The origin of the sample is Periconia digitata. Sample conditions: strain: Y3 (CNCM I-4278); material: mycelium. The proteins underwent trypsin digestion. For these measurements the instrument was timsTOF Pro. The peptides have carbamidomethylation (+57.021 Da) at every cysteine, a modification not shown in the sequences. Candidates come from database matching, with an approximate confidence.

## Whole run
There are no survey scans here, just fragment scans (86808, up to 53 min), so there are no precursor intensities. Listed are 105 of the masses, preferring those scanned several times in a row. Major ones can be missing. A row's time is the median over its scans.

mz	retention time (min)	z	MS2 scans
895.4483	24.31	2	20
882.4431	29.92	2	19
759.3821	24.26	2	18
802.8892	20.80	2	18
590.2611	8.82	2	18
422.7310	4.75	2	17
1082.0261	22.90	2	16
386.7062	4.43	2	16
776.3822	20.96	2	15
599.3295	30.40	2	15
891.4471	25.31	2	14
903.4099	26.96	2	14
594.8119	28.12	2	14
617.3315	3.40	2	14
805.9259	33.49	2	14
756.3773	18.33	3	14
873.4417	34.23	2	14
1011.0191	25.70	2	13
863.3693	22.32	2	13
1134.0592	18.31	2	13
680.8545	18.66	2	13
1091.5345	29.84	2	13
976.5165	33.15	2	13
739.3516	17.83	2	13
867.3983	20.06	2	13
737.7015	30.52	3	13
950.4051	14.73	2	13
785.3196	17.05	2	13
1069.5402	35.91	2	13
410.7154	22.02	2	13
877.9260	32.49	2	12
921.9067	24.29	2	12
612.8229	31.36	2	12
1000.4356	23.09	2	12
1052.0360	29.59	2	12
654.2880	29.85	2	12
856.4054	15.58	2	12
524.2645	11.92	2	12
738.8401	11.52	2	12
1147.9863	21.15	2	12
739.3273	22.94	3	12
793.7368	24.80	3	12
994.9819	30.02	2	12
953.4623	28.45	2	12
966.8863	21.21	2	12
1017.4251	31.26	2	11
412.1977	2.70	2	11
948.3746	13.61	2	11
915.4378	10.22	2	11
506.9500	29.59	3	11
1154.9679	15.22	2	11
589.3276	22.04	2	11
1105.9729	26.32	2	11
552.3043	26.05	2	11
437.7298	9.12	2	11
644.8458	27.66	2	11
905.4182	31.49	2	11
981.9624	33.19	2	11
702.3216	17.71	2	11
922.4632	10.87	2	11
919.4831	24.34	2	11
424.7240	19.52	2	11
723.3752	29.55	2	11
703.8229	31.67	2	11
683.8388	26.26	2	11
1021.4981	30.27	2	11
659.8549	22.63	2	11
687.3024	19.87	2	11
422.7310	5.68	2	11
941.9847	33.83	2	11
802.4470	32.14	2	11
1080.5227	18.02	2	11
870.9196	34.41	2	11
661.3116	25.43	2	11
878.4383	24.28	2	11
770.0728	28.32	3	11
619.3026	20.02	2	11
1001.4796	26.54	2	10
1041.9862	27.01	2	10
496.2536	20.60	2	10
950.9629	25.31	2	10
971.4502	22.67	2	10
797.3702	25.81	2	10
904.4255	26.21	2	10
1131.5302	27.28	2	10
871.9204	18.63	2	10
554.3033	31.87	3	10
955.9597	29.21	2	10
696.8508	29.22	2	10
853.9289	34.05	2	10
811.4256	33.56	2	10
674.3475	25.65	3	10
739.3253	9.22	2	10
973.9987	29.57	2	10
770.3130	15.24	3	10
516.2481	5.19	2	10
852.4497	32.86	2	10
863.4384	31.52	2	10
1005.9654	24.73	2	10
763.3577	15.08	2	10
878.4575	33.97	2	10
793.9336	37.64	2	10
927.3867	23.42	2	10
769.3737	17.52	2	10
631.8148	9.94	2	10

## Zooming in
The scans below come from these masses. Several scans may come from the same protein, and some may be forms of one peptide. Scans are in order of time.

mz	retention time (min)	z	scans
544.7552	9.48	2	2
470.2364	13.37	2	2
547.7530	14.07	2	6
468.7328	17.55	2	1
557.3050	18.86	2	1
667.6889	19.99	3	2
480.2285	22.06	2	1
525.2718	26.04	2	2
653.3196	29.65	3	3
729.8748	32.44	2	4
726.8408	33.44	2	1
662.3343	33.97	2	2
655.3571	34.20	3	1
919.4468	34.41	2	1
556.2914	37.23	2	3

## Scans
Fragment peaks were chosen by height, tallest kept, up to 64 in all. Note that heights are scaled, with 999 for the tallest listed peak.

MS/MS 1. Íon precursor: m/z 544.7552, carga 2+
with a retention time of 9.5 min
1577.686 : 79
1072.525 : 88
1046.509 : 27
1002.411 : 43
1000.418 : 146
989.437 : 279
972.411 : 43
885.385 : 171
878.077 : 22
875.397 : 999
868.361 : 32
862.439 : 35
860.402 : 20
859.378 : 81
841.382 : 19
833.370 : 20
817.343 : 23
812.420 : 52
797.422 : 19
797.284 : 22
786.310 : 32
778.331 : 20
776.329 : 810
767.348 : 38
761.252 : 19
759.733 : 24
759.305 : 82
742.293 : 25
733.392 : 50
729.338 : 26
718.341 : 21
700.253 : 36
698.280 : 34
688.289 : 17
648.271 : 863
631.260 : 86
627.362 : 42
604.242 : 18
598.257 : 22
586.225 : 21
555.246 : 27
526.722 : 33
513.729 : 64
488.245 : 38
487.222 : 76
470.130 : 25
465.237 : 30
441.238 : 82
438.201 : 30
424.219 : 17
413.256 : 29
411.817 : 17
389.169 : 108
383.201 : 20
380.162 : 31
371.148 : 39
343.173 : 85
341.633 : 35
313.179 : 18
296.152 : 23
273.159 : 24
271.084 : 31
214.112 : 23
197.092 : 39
Matched peaks: 197.092 is b2-NH3, 383.201 is y3-H2O, 424.219 is b4-NH3, 438.201 is y7^2, 441.238 is b4, 488.245 is y4, 648.271 is y5, 759.305 is y6-NH3, 776.329 is y6, 817.343 is b7, 875.397 is y7, 972.411 is y8-NH3, 989.437 is y8
Candidate: VNVQCSEPR, 99%
Source protein: lysine--tRNA ligase (PDIGIT_LOCUS15508, A0A9W4XSU1)

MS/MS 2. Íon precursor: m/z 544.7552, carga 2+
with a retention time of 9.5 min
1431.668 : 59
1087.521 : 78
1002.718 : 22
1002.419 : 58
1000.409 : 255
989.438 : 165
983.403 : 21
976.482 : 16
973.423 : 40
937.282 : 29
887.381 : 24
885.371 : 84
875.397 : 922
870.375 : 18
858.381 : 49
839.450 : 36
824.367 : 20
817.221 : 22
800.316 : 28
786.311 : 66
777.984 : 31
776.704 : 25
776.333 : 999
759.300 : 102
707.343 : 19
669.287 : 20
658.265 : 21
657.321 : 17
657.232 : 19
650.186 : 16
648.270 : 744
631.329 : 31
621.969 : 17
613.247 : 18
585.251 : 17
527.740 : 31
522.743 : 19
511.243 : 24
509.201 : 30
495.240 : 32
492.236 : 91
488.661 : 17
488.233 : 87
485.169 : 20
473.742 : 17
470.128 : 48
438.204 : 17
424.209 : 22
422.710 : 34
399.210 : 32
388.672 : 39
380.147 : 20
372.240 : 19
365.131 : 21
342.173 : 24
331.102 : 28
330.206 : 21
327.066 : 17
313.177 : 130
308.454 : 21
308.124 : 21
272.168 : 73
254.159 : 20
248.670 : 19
Same precursor as scan 1 and at about the same time. Recurring here: that scan's y4, y5, y6, y7, y7^2 and y8.
Matched peaks: 254.159 is y2-H2O, 272.168 is y2, 342.173 is internal NVQ, 388.672 is y6^2, 424.209 is b4-NH3, 438.204 is y7^2, 488.233 is y4, 648.270 is y5, 759.300 is y6-NH3, 776.333 is y6, 800.316 is b7-NH3, 858.381 is y7-NH3, 875.397 is y7, 989.438 is y8
Candidate: VNVQCSEPR, 99%
Source protein: lysine--tRNA ligase (PDIGIT_LOCUS15508, A0A9W4XSU1)

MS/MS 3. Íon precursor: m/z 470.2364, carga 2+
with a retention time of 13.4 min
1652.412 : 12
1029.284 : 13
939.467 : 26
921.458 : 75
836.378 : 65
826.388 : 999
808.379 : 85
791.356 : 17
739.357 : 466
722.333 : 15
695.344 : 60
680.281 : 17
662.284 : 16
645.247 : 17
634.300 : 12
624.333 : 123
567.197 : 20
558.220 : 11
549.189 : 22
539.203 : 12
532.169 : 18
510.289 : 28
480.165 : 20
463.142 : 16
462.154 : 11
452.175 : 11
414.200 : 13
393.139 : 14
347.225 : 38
Matched peaks: 347.225 is y3, 393.139 is internal DNY, 510.289 is y4, 624.333 is y5, 680.281 is b6, 722.333 is y6-NH3, 739.357 is y6, 808.379 is y7-H2O, 826.388 is y7, 939.467 is precursor
Candidate: LSDNYSIK, 99%
Source protein: lysine--tRNA ligase (PDIGIT_LOCUS15508, A0A9W4XSU1)

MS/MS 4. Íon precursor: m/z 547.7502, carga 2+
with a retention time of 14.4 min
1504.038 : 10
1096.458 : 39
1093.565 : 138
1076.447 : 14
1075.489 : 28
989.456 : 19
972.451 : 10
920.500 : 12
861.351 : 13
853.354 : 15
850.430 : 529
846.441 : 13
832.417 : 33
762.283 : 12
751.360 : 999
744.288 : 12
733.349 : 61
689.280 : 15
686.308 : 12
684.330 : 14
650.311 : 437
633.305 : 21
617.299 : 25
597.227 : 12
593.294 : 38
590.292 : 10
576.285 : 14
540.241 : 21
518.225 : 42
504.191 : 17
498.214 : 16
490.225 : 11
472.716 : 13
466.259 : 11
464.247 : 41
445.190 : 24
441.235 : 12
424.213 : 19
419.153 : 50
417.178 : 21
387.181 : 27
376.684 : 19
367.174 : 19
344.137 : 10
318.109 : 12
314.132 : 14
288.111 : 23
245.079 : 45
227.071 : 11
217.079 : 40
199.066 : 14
Matched peaks: 217.079 is a2, 245.079 is b2, 318.109 is internal GEM, 344.137 is b3, 367.174 is y7-H2O^2, 417.178 is internal GEMV, 419.153 is internal TGEM, 445.190 is b4, 464.247 is y4, 593.294 is y5, 650.311 is y6, 733.349 is y7-H2O, 744.288 is b7-H2O, 751.360 is y7, 762.283 is b7, 832.417 is y8-H2O, 850.430 is y8, 861.351 is b8
Candidate: DEVTGEMVSK, 99%
Source protein: lysine--tRNA ligase (PDIGIT_LOCUS15508, A0A9W4XSU1)

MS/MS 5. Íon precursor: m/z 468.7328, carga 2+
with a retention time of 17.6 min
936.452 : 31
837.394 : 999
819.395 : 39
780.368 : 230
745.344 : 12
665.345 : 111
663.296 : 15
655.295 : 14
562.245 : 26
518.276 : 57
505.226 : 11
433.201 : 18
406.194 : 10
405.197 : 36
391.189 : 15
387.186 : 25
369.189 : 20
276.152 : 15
Matched peaks: 276.152 is y2, 387.186 is y3-H2O, 405.197 is y3, 433.201 is internal GDFI, 505.226 is internal DFIE, 518.276 is y4, 665.345 is y5, 780.368 is y6, 837.394 is y7, 936.452 is precursor
Candidate: VGDFIEEK, 99%
Source protein: lysine--tRNA ligase (PDIGIT_LOCUS15508, A0A9W4XSU1)

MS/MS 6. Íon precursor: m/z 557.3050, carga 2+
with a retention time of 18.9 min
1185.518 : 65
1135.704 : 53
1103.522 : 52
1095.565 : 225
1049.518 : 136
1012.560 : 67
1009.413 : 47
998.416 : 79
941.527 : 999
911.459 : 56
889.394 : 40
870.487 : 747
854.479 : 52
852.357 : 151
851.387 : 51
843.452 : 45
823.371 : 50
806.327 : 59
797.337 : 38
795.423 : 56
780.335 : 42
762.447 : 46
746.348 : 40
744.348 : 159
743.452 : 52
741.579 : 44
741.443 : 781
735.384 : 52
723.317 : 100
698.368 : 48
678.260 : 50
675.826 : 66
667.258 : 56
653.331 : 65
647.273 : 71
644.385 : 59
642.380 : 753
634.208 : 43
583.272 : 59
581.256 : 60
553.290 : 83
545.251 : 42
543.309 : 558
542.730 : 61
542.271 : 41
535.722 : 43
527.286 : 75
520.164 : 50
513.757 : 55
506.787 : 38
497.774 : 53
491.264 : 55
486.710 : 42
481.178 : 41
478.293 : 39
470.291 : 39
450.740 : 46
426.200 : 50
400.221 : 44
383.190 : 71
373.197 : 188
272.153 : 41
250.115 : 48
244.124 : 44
Matched peaks: 244.124 is b3, 497.774 is y10-H2O^2, 506.787 is y10^2, 543.309 is y5, 553.290 is b6-H2O, 642.380 is y6, 741.443 is y7, 870.487 is y8, 941.527 is y9, 1012.560 is y10
Candidate: TAAEVVGIEPK, 99%
Source protein: lysine--tRNA ligase (PDIGIT_LOCUS15508, A0A9W4XSU1)

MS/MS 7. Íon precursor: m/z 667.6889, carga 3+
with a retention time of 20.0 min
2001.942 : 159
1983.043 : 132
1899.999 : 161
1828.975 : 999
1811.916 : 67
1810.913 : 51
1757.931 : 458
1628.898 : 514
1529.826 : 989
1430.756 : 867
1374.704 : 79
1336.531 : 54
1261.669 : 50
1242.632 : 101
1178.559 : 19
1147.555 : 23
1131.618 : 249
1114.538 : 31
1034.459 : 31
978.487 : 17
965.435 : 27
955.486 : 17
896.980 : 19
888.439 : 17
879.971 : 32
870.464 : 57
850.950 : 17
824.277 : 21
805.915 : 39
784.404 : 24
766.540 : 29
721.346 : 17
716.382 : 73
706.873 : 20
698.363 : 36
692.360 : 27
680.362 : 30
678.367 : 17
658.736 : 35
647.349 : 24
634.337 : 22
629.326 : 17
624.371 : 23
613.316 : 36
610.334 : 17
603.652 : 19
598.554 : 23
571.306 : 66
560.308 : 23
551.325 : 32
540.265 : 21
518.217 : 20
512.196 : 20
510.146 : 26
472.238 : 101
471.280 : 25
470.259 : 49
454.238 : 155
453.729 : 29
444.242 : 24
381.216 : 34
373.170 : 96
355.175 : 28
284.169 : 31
Relative to scan 6, this peptide measures about 887.45 Da heavier. Shifted by that mass: that scan's y5 to 1430.756 (y13 here), y6 to 1529.826 (y14 here), y7 to 1628.898 (y15 here), y8 to 1757.931 (y16 here), y9 to 1828.975 (y17 here).
Matched peaks: 284.169 is y2, 373.170 is b4, 444.242 is a5, 453.729 is y8^2, 472.238 is b5, 551.325 is y5, 571.306 is b6, 678.367 is y12-H2O^2, 680.362 is y6, 706.873 is y13-H2O^2, 850.950 is b17-NH3^2, 870.464 is b9, 1131.618 is y10, 1242.632 is y11-H2O, 1430.756 is y13, 1529.826 is y14, 1628.898 is y15, 1757.931 is y16, 1828.975 is y17, 1899.999 is y18
Candidate: TAAEVVGIEPKPEEGIPHK, 99%
Source protein: lysine--tRNA ligase (PDIGIT_LOCUS15508, A0A9W4XSU1)

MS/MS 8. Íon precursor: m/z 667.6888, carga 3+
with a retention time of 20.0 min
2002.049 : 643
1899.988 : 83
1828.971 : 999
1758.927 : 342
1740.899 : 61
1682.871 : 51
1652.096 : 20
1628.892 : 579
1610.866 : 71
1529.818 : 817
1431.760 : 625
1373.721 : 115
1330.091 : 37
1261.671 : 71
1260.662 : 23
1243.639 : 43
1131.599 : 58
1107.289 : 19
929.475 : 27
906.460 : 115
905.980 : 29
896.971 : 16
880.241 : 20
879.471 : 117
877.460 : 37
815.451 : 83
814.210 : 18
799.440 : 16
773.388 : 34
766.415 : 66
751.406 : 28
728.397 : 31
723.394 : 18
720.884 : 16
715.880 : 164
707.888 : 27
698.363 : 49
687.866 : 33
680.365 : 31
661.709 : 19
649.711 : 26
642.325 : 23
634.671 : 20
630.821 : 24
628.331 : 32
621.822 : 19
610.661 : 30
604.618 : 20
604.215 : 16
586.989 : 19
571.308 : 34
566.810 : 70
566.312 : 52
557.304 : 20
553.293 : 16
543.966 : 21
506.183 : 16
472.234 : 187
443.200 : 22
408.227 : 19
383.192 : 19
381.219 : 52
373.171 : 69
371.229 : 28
The same precursor as scan 7 and at about the same time. Shared peaks include that scan's b5, b6, y6, y10, y14, y15, y17 and y18.
Matched peaks: 373.171 is b4, 381.219 is y3, 472.234 is b5, 553.293 is b6-H2O, 557.304 is y10-H2O^2, 566.312 is y10^2, 566.810 is y10^2 iso1, 571.308 is b6, 621.822 is y11-H2O^2, 628.331 is b7, 630.821 is y11^2, 680.365 is y6, 715.880 is y13^2, 723.394 is b8-H2O, 879.471 is y16^2, 905.980 is y17-H2O^2, 906.460 is y8, 1131.599 is y10, 1243.639 is y11-NH3, 1260.662 is y11, 1373.721 is y12, 1529.818 is y14, 1610.866 is y15-H2O, 1628.892 is y15, 1740.899 is y16-NH3, 1828.971 is y17, 1899.988 is y18
Candidate: TAAEVVGIEPKPEEGIPHK, 99%
Source protein: lysine--tRNA ligase (PDIGIT_LOCUS15508, A0A9W4XSU1)

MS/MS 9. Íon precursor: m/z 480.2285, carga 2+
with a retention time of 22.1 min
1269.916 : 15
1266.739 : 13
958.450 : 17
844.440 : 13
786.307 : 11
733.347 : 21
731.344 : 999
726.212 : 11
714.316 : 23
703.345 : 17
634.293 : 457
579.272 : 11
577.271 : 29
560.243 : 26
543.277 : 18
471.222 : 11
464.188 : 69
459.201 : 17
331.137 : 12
Matched peaks: 464.188 is y3, 471.222 is precursor-H2O^2, 560.243 is y4-NH3, 577.271 is y4, 634.293 is y5, 714.316 is y6-NH3, 731.344 is y6
Candidate: DIPGLCER, 99%
Source protein: lysine--tRNA ligase (PDIGIT_LOCUS15508, A0A9W4XSU1)

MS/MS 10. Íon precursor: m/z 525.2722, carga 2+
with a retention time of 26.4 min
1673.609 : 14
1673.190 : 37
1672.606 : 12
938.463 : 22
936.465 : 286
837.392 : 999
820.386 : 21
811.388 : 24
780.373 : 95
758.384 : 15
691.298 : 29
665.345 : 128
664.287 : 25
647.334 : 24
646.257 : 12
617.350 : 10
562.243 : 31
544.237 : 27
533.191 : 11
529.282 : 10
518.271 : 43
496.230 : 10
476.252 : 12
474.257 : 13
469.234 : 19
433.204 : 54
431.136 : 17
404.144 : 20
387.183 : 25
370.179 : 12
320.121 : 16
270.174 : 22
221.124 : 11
Relative to scan 5, this peptide measures about 113.08 Da heavier. The peaks in common include that scan's y5, y6 and y7.
Matched peaks: 387.183 is y3-H2O, 647.334 is y5-H2O, 665.345 is y5, 780.373 is y6, 820.386 is y7-NH3, 837.392 is y7, 936.465 is y8
Candidate: LVGDFIEEK, 99%
Source protein: lysine--tRNA ligase (PDIGIT_LOCUS15508, A0A9W4XSU1)

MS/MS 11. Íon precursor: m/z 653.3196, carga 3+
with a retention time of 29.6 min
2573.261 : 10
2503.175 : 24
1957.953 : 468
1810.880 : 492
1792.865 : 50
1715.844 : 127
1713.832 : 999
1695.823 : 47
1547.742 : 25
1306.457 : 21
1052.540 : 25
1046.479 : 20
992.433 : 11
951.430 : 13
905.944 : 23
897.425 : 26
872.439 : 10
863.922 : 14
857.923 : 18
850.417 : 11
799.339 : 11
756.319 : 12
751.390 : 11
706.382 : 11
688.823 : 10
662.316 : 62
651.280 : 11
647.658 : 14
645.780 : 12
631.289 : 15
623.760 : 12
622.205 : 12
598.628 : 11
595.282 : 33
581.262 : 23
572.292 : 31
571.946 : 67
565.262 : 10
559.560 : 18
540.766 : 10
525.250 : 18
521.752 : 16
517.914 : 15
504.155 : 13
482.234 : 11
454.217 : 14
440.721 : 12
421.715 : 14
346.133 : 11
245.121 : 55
Matched peaks: 440.721 is y7^2, 571.946 is y15^3, 595.282 is b11-H2O^2, 662.316 is internal PADQLH, 751.390 is y6, 897.425 is b16-H2O^2, 905.944 is y16^2, 1695.823 is y15-H2O, 1713.832 is y15, 1792.865 is y16-H2O, 1810.880 is y16, 1957.953 is precursor
Candidate: FPPADQLHTAETNEFLK, 90%
Source protein: lysine--tRNA ligase (PDIGIT_LOCUS15508, A0A9W4XSU1)

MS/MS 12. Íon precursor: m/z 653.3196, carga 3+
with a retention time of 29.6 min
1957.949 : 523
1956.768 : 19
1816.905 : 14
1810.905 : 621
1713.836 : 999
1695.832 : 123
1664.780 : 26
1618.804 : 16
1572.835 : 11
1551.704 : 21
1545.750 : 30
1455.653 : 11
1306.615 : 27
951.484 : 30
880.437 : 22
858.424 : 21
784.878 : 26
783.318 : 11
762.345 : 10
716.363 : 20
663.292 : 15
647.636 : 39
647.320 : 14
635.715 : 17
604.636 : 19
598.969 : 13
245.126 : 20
Matched peaks: 245.126 is b2, 647.320 is precursor-H2O^3, 880.437 is y7, 951.484 is y8, 1545.750 is y13, 1551.704 is b14, 1695.832 is y15-H2O, 1713.836 is y15, 1810.905 is y16, 1957.949 is precursor
Candidate: FPPADQLHTAETNEFLK, 90%
Source protein: lysine--tRNA ligase (PDIGIT_LOCUS15508, A0A9W4XSU1)

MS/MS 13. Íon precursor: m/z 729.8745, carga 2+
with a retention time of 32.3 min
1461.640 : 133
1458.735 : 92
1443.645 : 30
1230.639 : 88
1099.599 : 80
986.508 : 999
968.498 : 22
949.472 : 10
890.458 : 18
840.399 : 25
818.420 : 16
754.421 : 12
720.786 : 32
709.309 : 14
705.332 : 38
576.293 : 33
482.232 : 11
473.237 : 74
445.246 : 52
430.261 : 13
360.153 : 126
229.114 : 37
Matched peaks: 229.114 is b2, 360.153 is b3, 445.246 is a4, 473.237 is b4, 576.293 is y6, 705.332 is y7, 754.421 is b7, 818.420 is y8, 968.498 is y10-H2O, 986.508 is y10, 1099.599 is y11, 1230.639 is y12, 1458.735 is precursor
Candidate: VEMIPALEAATGEK, 90%
Source protein: lysine--tRNA ligase (PDIGIT_LOCUS15508, A0A9W4XSU1)

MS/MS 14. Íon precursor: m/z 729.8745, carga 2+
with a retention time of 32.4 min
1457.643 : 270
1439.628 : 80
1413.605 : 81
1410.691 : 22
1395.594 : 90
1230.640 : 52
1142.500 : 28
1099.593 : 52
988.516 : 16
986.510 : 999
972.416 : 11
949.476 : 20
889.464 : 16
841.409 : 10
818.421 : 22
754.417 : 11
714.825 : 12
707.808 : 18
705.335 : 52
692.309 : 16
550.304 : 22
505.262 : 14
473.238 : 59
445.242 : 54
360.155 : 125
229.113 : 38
The same precursor as scan 13 and at about the same time. Recurring here: that scan's b3, b4, b7, y7, y8, y10, y11 and y12.
Matched peaks: 360.155 is b3, 445.242 is y9^2, 473.238 is b4, 505.262 is y5, 550.304 is y11^2, 705.335 is y7, 754.417 is b7, 818.421 is y8, 889.464 is y9, 986.510 is y10, 1099.593 is y11, 1230.640 is y12
Candidate: VEMIPALEAATGEK, 99%
Source protein: lysine--tRNA ligase (PDIGIT_LOCUS15508, A0A9W4XSU1)

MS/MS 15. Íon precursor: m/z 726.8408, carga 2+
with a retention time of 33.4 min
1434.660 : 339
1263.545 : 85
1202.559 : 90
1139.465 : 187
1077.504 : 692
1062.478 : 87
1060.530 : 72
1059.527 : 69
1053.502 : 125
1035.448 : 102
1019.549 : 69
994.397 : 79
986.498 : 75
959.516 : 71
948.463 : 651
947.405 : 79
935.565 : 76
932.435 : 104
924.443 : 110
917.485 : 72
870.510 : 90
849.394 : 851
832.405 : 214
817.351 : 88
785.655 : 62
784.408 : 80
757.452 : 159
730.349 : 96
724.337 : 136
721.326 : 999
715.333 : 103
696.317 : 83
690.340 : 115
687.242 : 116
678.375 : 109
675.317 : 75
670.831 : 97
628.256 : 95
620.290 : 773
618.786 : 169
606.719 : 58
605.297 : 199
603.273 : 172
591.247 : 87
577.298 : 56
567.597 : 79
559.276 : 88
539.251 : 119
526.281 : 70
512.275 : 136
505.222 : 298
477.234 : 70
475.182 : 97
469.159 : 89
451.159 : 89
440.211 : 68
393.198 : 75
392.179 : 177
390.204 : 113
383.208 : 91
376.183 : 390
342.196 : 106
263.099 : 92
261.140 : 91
Matched peaks: 263.099 is b2, 342.196 is internal LEV, 376.183 is b3, 505.222 is b4, 539.251 is y9^2, 603.273 is y5-NH3, 620.290 is y5, 715.333 is b6-NH3, 721.326 is y6, 849.394 is y7, 948.463 is y8, 1077.504 is y9
Candidate: DFLEVQTPMMNK, 99%
Source protein: lysine--tRNA ligase (PDIGIT_LOCUS15508, A0A9W4XSU1)

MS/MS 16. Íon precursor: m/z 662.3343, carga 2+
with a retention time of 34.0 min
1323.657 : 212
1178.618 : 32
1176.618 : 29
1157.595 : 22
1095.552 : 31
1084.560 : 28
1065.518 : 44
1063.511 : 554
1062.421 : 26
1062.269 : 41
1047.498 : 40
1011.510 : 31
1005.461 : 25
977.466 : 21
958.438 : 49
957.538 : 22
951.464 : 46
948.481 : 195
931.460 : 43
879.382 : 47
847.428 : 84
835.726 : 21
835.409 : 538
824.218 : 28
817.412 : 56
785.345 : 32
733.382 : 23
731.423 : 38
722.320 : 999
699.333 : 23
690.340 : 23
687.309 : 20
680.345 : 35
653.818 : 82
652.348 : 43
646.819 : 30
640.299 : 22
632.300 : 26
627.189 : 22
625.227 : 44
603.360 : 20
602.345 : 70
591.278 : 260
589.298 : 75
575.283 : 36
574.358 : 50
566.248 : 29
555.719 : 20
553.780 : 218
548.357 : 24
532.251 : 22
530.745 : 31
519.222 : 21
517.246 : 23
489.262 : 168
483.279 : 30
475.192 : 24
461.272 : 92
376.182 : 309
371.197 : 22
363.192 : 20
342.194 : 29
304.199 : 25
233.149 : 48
Matched peaks: 363.192 is y3, 376.182 is b3, 461.272 is a4, 489.262 is b4, 532.251 is y9^2, 591.278 is y5, 602.345 is b5, 653.818 is precursor-NH3^2, 722.320 is y6, 733.382 is b6, 817.412 is y7-H2O, 835.409 is y7, 847.428 is b7, 931.460 is y8-NH3, 948.481 is y8, 1063.511 is y9, 1176.618 is y10, 1323.657 is precursor
Candidate: FLDLIMNNSTR, 99%
Source protein: lysine--tRNA ligase (PDIGIT_LOCUS15508, A0A9W4XSU1)

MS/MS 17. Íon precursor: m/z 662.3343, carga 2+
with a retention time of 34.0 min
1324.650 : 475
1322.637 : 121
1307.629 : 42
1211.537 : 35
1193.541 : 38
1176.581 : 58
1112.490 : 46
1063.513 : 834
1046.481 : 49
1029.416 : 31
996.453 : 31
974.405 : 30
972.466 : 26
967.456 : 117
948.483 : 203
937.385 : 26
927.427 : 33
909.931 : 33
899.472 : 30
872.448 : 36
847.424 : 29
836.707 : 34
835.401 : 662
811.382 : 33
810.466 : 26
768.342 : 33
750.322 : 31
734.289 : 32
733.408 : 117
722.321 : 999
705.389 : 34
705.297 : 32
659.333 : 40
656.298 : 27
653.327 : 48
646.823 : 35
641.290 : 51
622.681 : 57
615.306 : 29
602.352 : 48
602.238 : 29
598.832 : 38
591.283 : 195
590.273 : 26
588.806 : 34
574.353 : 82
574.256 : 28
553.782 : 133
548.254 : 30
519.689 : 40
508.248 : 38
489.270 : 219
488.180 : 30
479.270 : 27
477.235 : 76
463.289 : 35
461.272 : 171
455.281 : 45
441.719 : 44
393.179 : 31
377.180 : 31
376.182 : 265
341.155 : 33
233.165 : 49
Same precursor as scan 16 and at about the same time. Recurring here: scan 16's b4, b5, b7, y5, y6, y7, y8 and y9.
Matched peaks: 233.165 is a2, 376.182 is b3, 455.281 is internal LDLI, 461.272 is a4, 477.235 is y4, 489.270 is b4, 574.256 is y5-NH3, 574.353 is a5, 588.806 is y10^2, 591.283 is y5, 602.352 is b5, 653.327 is precursor-H2O^2, 705.297 is y6-NH3, 722.321 is y6, 733.408 is b6, 835.401 is y7, 847.424 is b7, 948.483 is y8, 1046.481 is y9-NH3, 1063.513 is y9, 1176.581 is y10
Candidate: FLDLIMNNSTR, 99%
Source protein: lysine--tRNA ligase (PDIGIT_LOCUS15508, A0A9W4XSU1)

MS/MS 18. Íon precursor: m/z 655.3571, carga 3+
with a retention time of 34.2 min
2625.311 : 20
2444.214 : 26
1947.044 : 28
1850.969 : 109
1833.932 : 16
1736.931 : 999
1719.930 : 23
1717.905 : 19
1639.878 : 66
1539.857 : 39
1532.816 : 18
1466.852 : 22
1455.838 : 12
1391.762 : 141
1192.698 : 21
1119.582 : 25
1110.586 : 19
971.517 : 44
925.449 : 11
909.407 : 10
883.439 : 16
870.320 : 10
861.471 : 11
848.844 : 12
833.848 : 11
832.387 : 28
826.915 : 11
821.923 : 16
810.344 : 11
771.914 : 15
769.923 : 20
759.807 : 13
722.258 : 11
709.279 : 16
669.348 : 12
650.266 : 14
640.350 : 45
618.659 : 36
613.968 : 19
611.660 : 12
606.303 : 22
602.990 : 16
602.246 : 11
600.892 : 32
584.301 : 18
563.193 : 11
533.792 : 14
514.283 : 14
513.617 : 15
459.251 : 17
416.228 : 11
Matched peaks: 769.923 is y14^2, 971.517 is y9, 1391.762 is y13, 1639.878 is y15, 1736.931 is y16, 1833.932 is y17-NH3, 1850.969 is y17
Candidate: INPTFIIGHPEVMSPLAK, 85%
Source protein: lysine--tRNA ligase (PDIGIT_LOCUS15508, A0A9W4XSU1)

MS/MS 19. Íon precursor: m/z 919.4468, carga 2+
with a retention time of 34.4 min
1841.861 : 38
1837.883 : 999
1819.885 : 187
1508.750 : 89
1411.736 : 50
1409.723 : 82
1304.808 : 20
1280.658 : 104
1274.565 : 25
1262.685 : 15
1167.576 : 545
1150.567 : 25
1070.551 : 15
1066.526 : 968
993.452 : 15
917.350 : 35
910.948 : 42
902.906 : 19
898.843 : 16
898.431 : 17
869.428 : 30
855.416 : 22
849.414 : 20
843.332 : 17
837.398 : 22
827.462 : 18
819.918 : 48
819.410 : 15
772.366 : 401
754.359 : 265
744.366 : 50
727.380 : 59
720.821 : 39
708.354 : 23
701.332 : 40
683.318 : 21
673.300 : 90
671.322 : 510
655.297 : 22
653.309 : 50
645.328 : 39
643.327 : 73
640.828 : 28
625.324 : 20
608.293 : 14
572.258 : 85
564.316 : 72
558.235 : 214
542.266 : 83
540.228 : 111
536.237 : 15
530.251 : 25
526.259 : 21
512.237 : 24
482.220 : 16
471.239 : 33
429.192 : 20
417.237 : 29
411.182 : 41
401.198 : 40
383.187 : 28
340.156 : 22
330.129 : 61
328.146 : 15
Matched peaks: 330.129 is b3, 411.182 is b4-H2O, 429.192 is b4, 540.228 is b5-H2O, 558.235 is b5, 564.316 is y4, 640.828 is y10^2, 643.327 is a6, 653.309 is b6-H2O, 671.322 is b6, 727.380 is y5, 754.359 is b7-H2O, 772.366 is b7, 819.410 is y13^2, 869.428 is b8, 910.948 is precursor-NH3^2, 1066.526 is y8, 1150.567 is y9-NH3, 1167.576 is y9, 1274.565 is b11, 1280.658 is y10, 1409.723 is y11, 1508.750 is y12, 1837.883 is precursor
Candidate: EAEVELTPNQYFEIR, 99%
Source protein: lysine--tRNA ligase (PDIGIT_LOCUS15508, A0A9W4XSU1)

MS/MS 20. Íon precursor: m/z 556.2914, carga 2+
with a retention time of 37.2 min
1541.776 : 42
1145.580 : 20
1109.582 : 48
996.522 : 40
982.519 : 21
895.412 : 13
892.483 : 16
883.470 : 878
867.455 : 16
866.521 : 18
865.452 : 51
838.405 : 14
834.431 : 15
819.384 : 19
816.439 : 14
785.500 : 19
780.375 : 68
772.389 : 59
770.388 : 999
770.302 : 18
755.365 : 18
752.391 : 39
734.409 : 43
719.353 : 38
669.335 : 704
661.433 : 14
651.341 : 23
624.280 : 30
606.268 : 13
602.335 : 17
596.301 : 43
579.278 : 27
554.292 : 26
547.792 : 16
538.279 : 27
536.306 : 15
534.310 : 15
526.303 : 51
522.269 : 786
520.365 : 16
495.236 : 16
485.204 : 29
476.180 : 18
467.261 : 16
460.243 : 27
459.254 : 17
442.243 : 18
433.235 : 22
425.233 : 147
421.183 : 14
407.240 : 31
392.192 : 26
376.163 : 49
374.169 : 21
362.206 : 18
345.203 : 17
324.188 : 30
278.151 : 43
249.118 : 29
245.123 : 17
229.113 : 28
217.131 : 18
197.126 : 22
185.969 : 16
Matched peaks: 229.113 is b2, 278.151 is y2, 324.188 is b3-H2O, 362.206 is internal LTF, 376.163 is internal PFM, 392.192 is internal FPF, 425.233 is b4-H2O, 433.235 is y7-H2O^2, 442.243 is y7^2, 459.254 is internal LTFP, 522.269 is y4, 669.335 is y5, 770.388 is y6, 834.431 is b7, 865.452 is y7-H2O, 883.470 is y7, 982.519 is y8
Candidate: EVLTFPFMK, 99%
Source protein: lysine--tRNA ligase (PDIGIT_LOCUS15508, A0A9W4XSU1)

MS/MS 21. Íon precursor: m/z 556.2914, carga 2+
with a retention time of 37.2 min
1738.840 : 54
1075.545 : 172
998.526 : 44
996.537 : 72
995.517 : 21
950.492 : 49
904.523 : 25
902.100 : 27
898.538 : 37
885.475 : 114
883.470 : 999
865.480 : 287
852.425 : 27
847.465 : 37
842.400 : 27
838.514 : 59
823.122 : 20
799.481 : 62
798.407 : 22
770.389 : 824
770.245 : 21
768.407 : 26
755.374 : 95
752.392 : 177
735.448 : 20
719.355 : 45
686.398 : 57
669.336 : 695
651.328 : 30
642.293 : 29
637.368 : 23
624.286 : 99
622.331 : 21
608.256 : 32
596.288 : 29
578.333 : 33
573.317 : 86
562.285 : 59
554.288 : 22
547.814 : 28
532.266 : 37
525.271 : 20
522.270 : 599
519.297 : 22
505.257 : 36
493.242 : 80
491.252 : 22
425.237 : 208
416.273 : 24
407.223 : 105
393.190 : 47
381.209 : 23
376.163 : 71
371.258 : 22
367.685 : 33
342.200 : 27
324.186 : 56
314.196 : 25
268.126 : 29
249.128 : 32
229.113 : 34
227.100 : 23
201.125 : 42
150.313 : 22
Same precursor as scan 20 and at about the same time. The peaks in common include that scan's b2, y4, y5, y6 and y7.
Matched peaks: 201.125 is a2, 229.113 is b2, 324.186 is b3-H2O, 342.200 is b3, 425.237 is b4-H2O, 493.242 is internal TFPF, 522.270 is y4, 669.336 is y5, 770.389 is y6, 883.470 is y7
Candidate: EVLTFPFMK, 99%
Source protein: lysine--tRNA ligase (PDIGIT_LOCUS15508, A0A9W4XSU1)

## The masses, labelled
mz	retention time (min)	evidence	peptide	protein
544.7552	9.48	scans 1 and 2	VNVQCSEPR	lysine--tRNA ligase (A0A9W4XSU1)
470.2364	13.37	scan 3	LSDNYSIK	lysine--tRNA ligase (A0A9W4XSU1)
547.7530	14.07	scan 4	DEVTGEMVSK	lysine--tRNA ligase (A0A9W4XSU1)
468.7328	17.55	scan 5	VGDFIEEK	lysine--tRNA ligase (A0A9W4XSU1)
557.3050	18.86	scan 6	TAAEVVGIEPK	lysine--tRNA ligase (A0A9W4XSU1)
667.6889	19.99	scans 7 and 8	TAAEVVGIEPKPEEGIPHK	lysine--tRNA ligase (A0A9W4XSU1)
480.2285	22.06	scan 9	DIPGLCER	lysine--tRNA ligase (A0A9W4XSU1)
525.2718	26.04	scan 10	LVGDFIEEK	lysine--tRNA ligase (A0A9W4XSU1)
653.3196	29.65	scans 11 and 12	FPPADQLHTAETNEFLK	lysine--tRNA ligase (A0A9W4XSU1)
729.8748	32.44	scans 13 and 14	VEMIPALEAATGEK	lysine--tRNA ligase (A0A9W4XSU1)
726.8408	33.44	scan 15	DFLEVQTPMMNK	lysine--tRNA ligase (A0A9W4XSU1)
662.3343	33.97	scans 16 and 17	FLDLIMNNSTR	lysine--tRNA ligase (A0A9W4XSU1)
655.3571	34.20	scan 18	INPTFIIGHPEVMSPLAK	lysine--tRNA ligase (A0A9W4XSU1)
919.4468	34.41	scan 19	EAEVELTPNQYFEIR	lysine--tRNA ligase (A0A9W4XSU1)
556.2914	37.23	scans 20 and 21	EVLTFPFMK	lysine--tRNA ligase (A0A9W4XSU1)

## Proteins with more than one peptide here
- Scans 1, 2, 3, 4, 5, 6, 7, 8, 9, 10, 11, 12, 13, 14, 15, 16, 17, 18, 19, 20 and 21: 15 peptides of lysine--tRNA ligase (PDIGIT_LOCUS15508, A0A9W4XSU1). These scans cover residues 24-33, 69-83, 241-251, 272-283, 402-432, 438-446, 455-463, 465-482, 486-493, 566-582 and 590-608 of its 608 residues.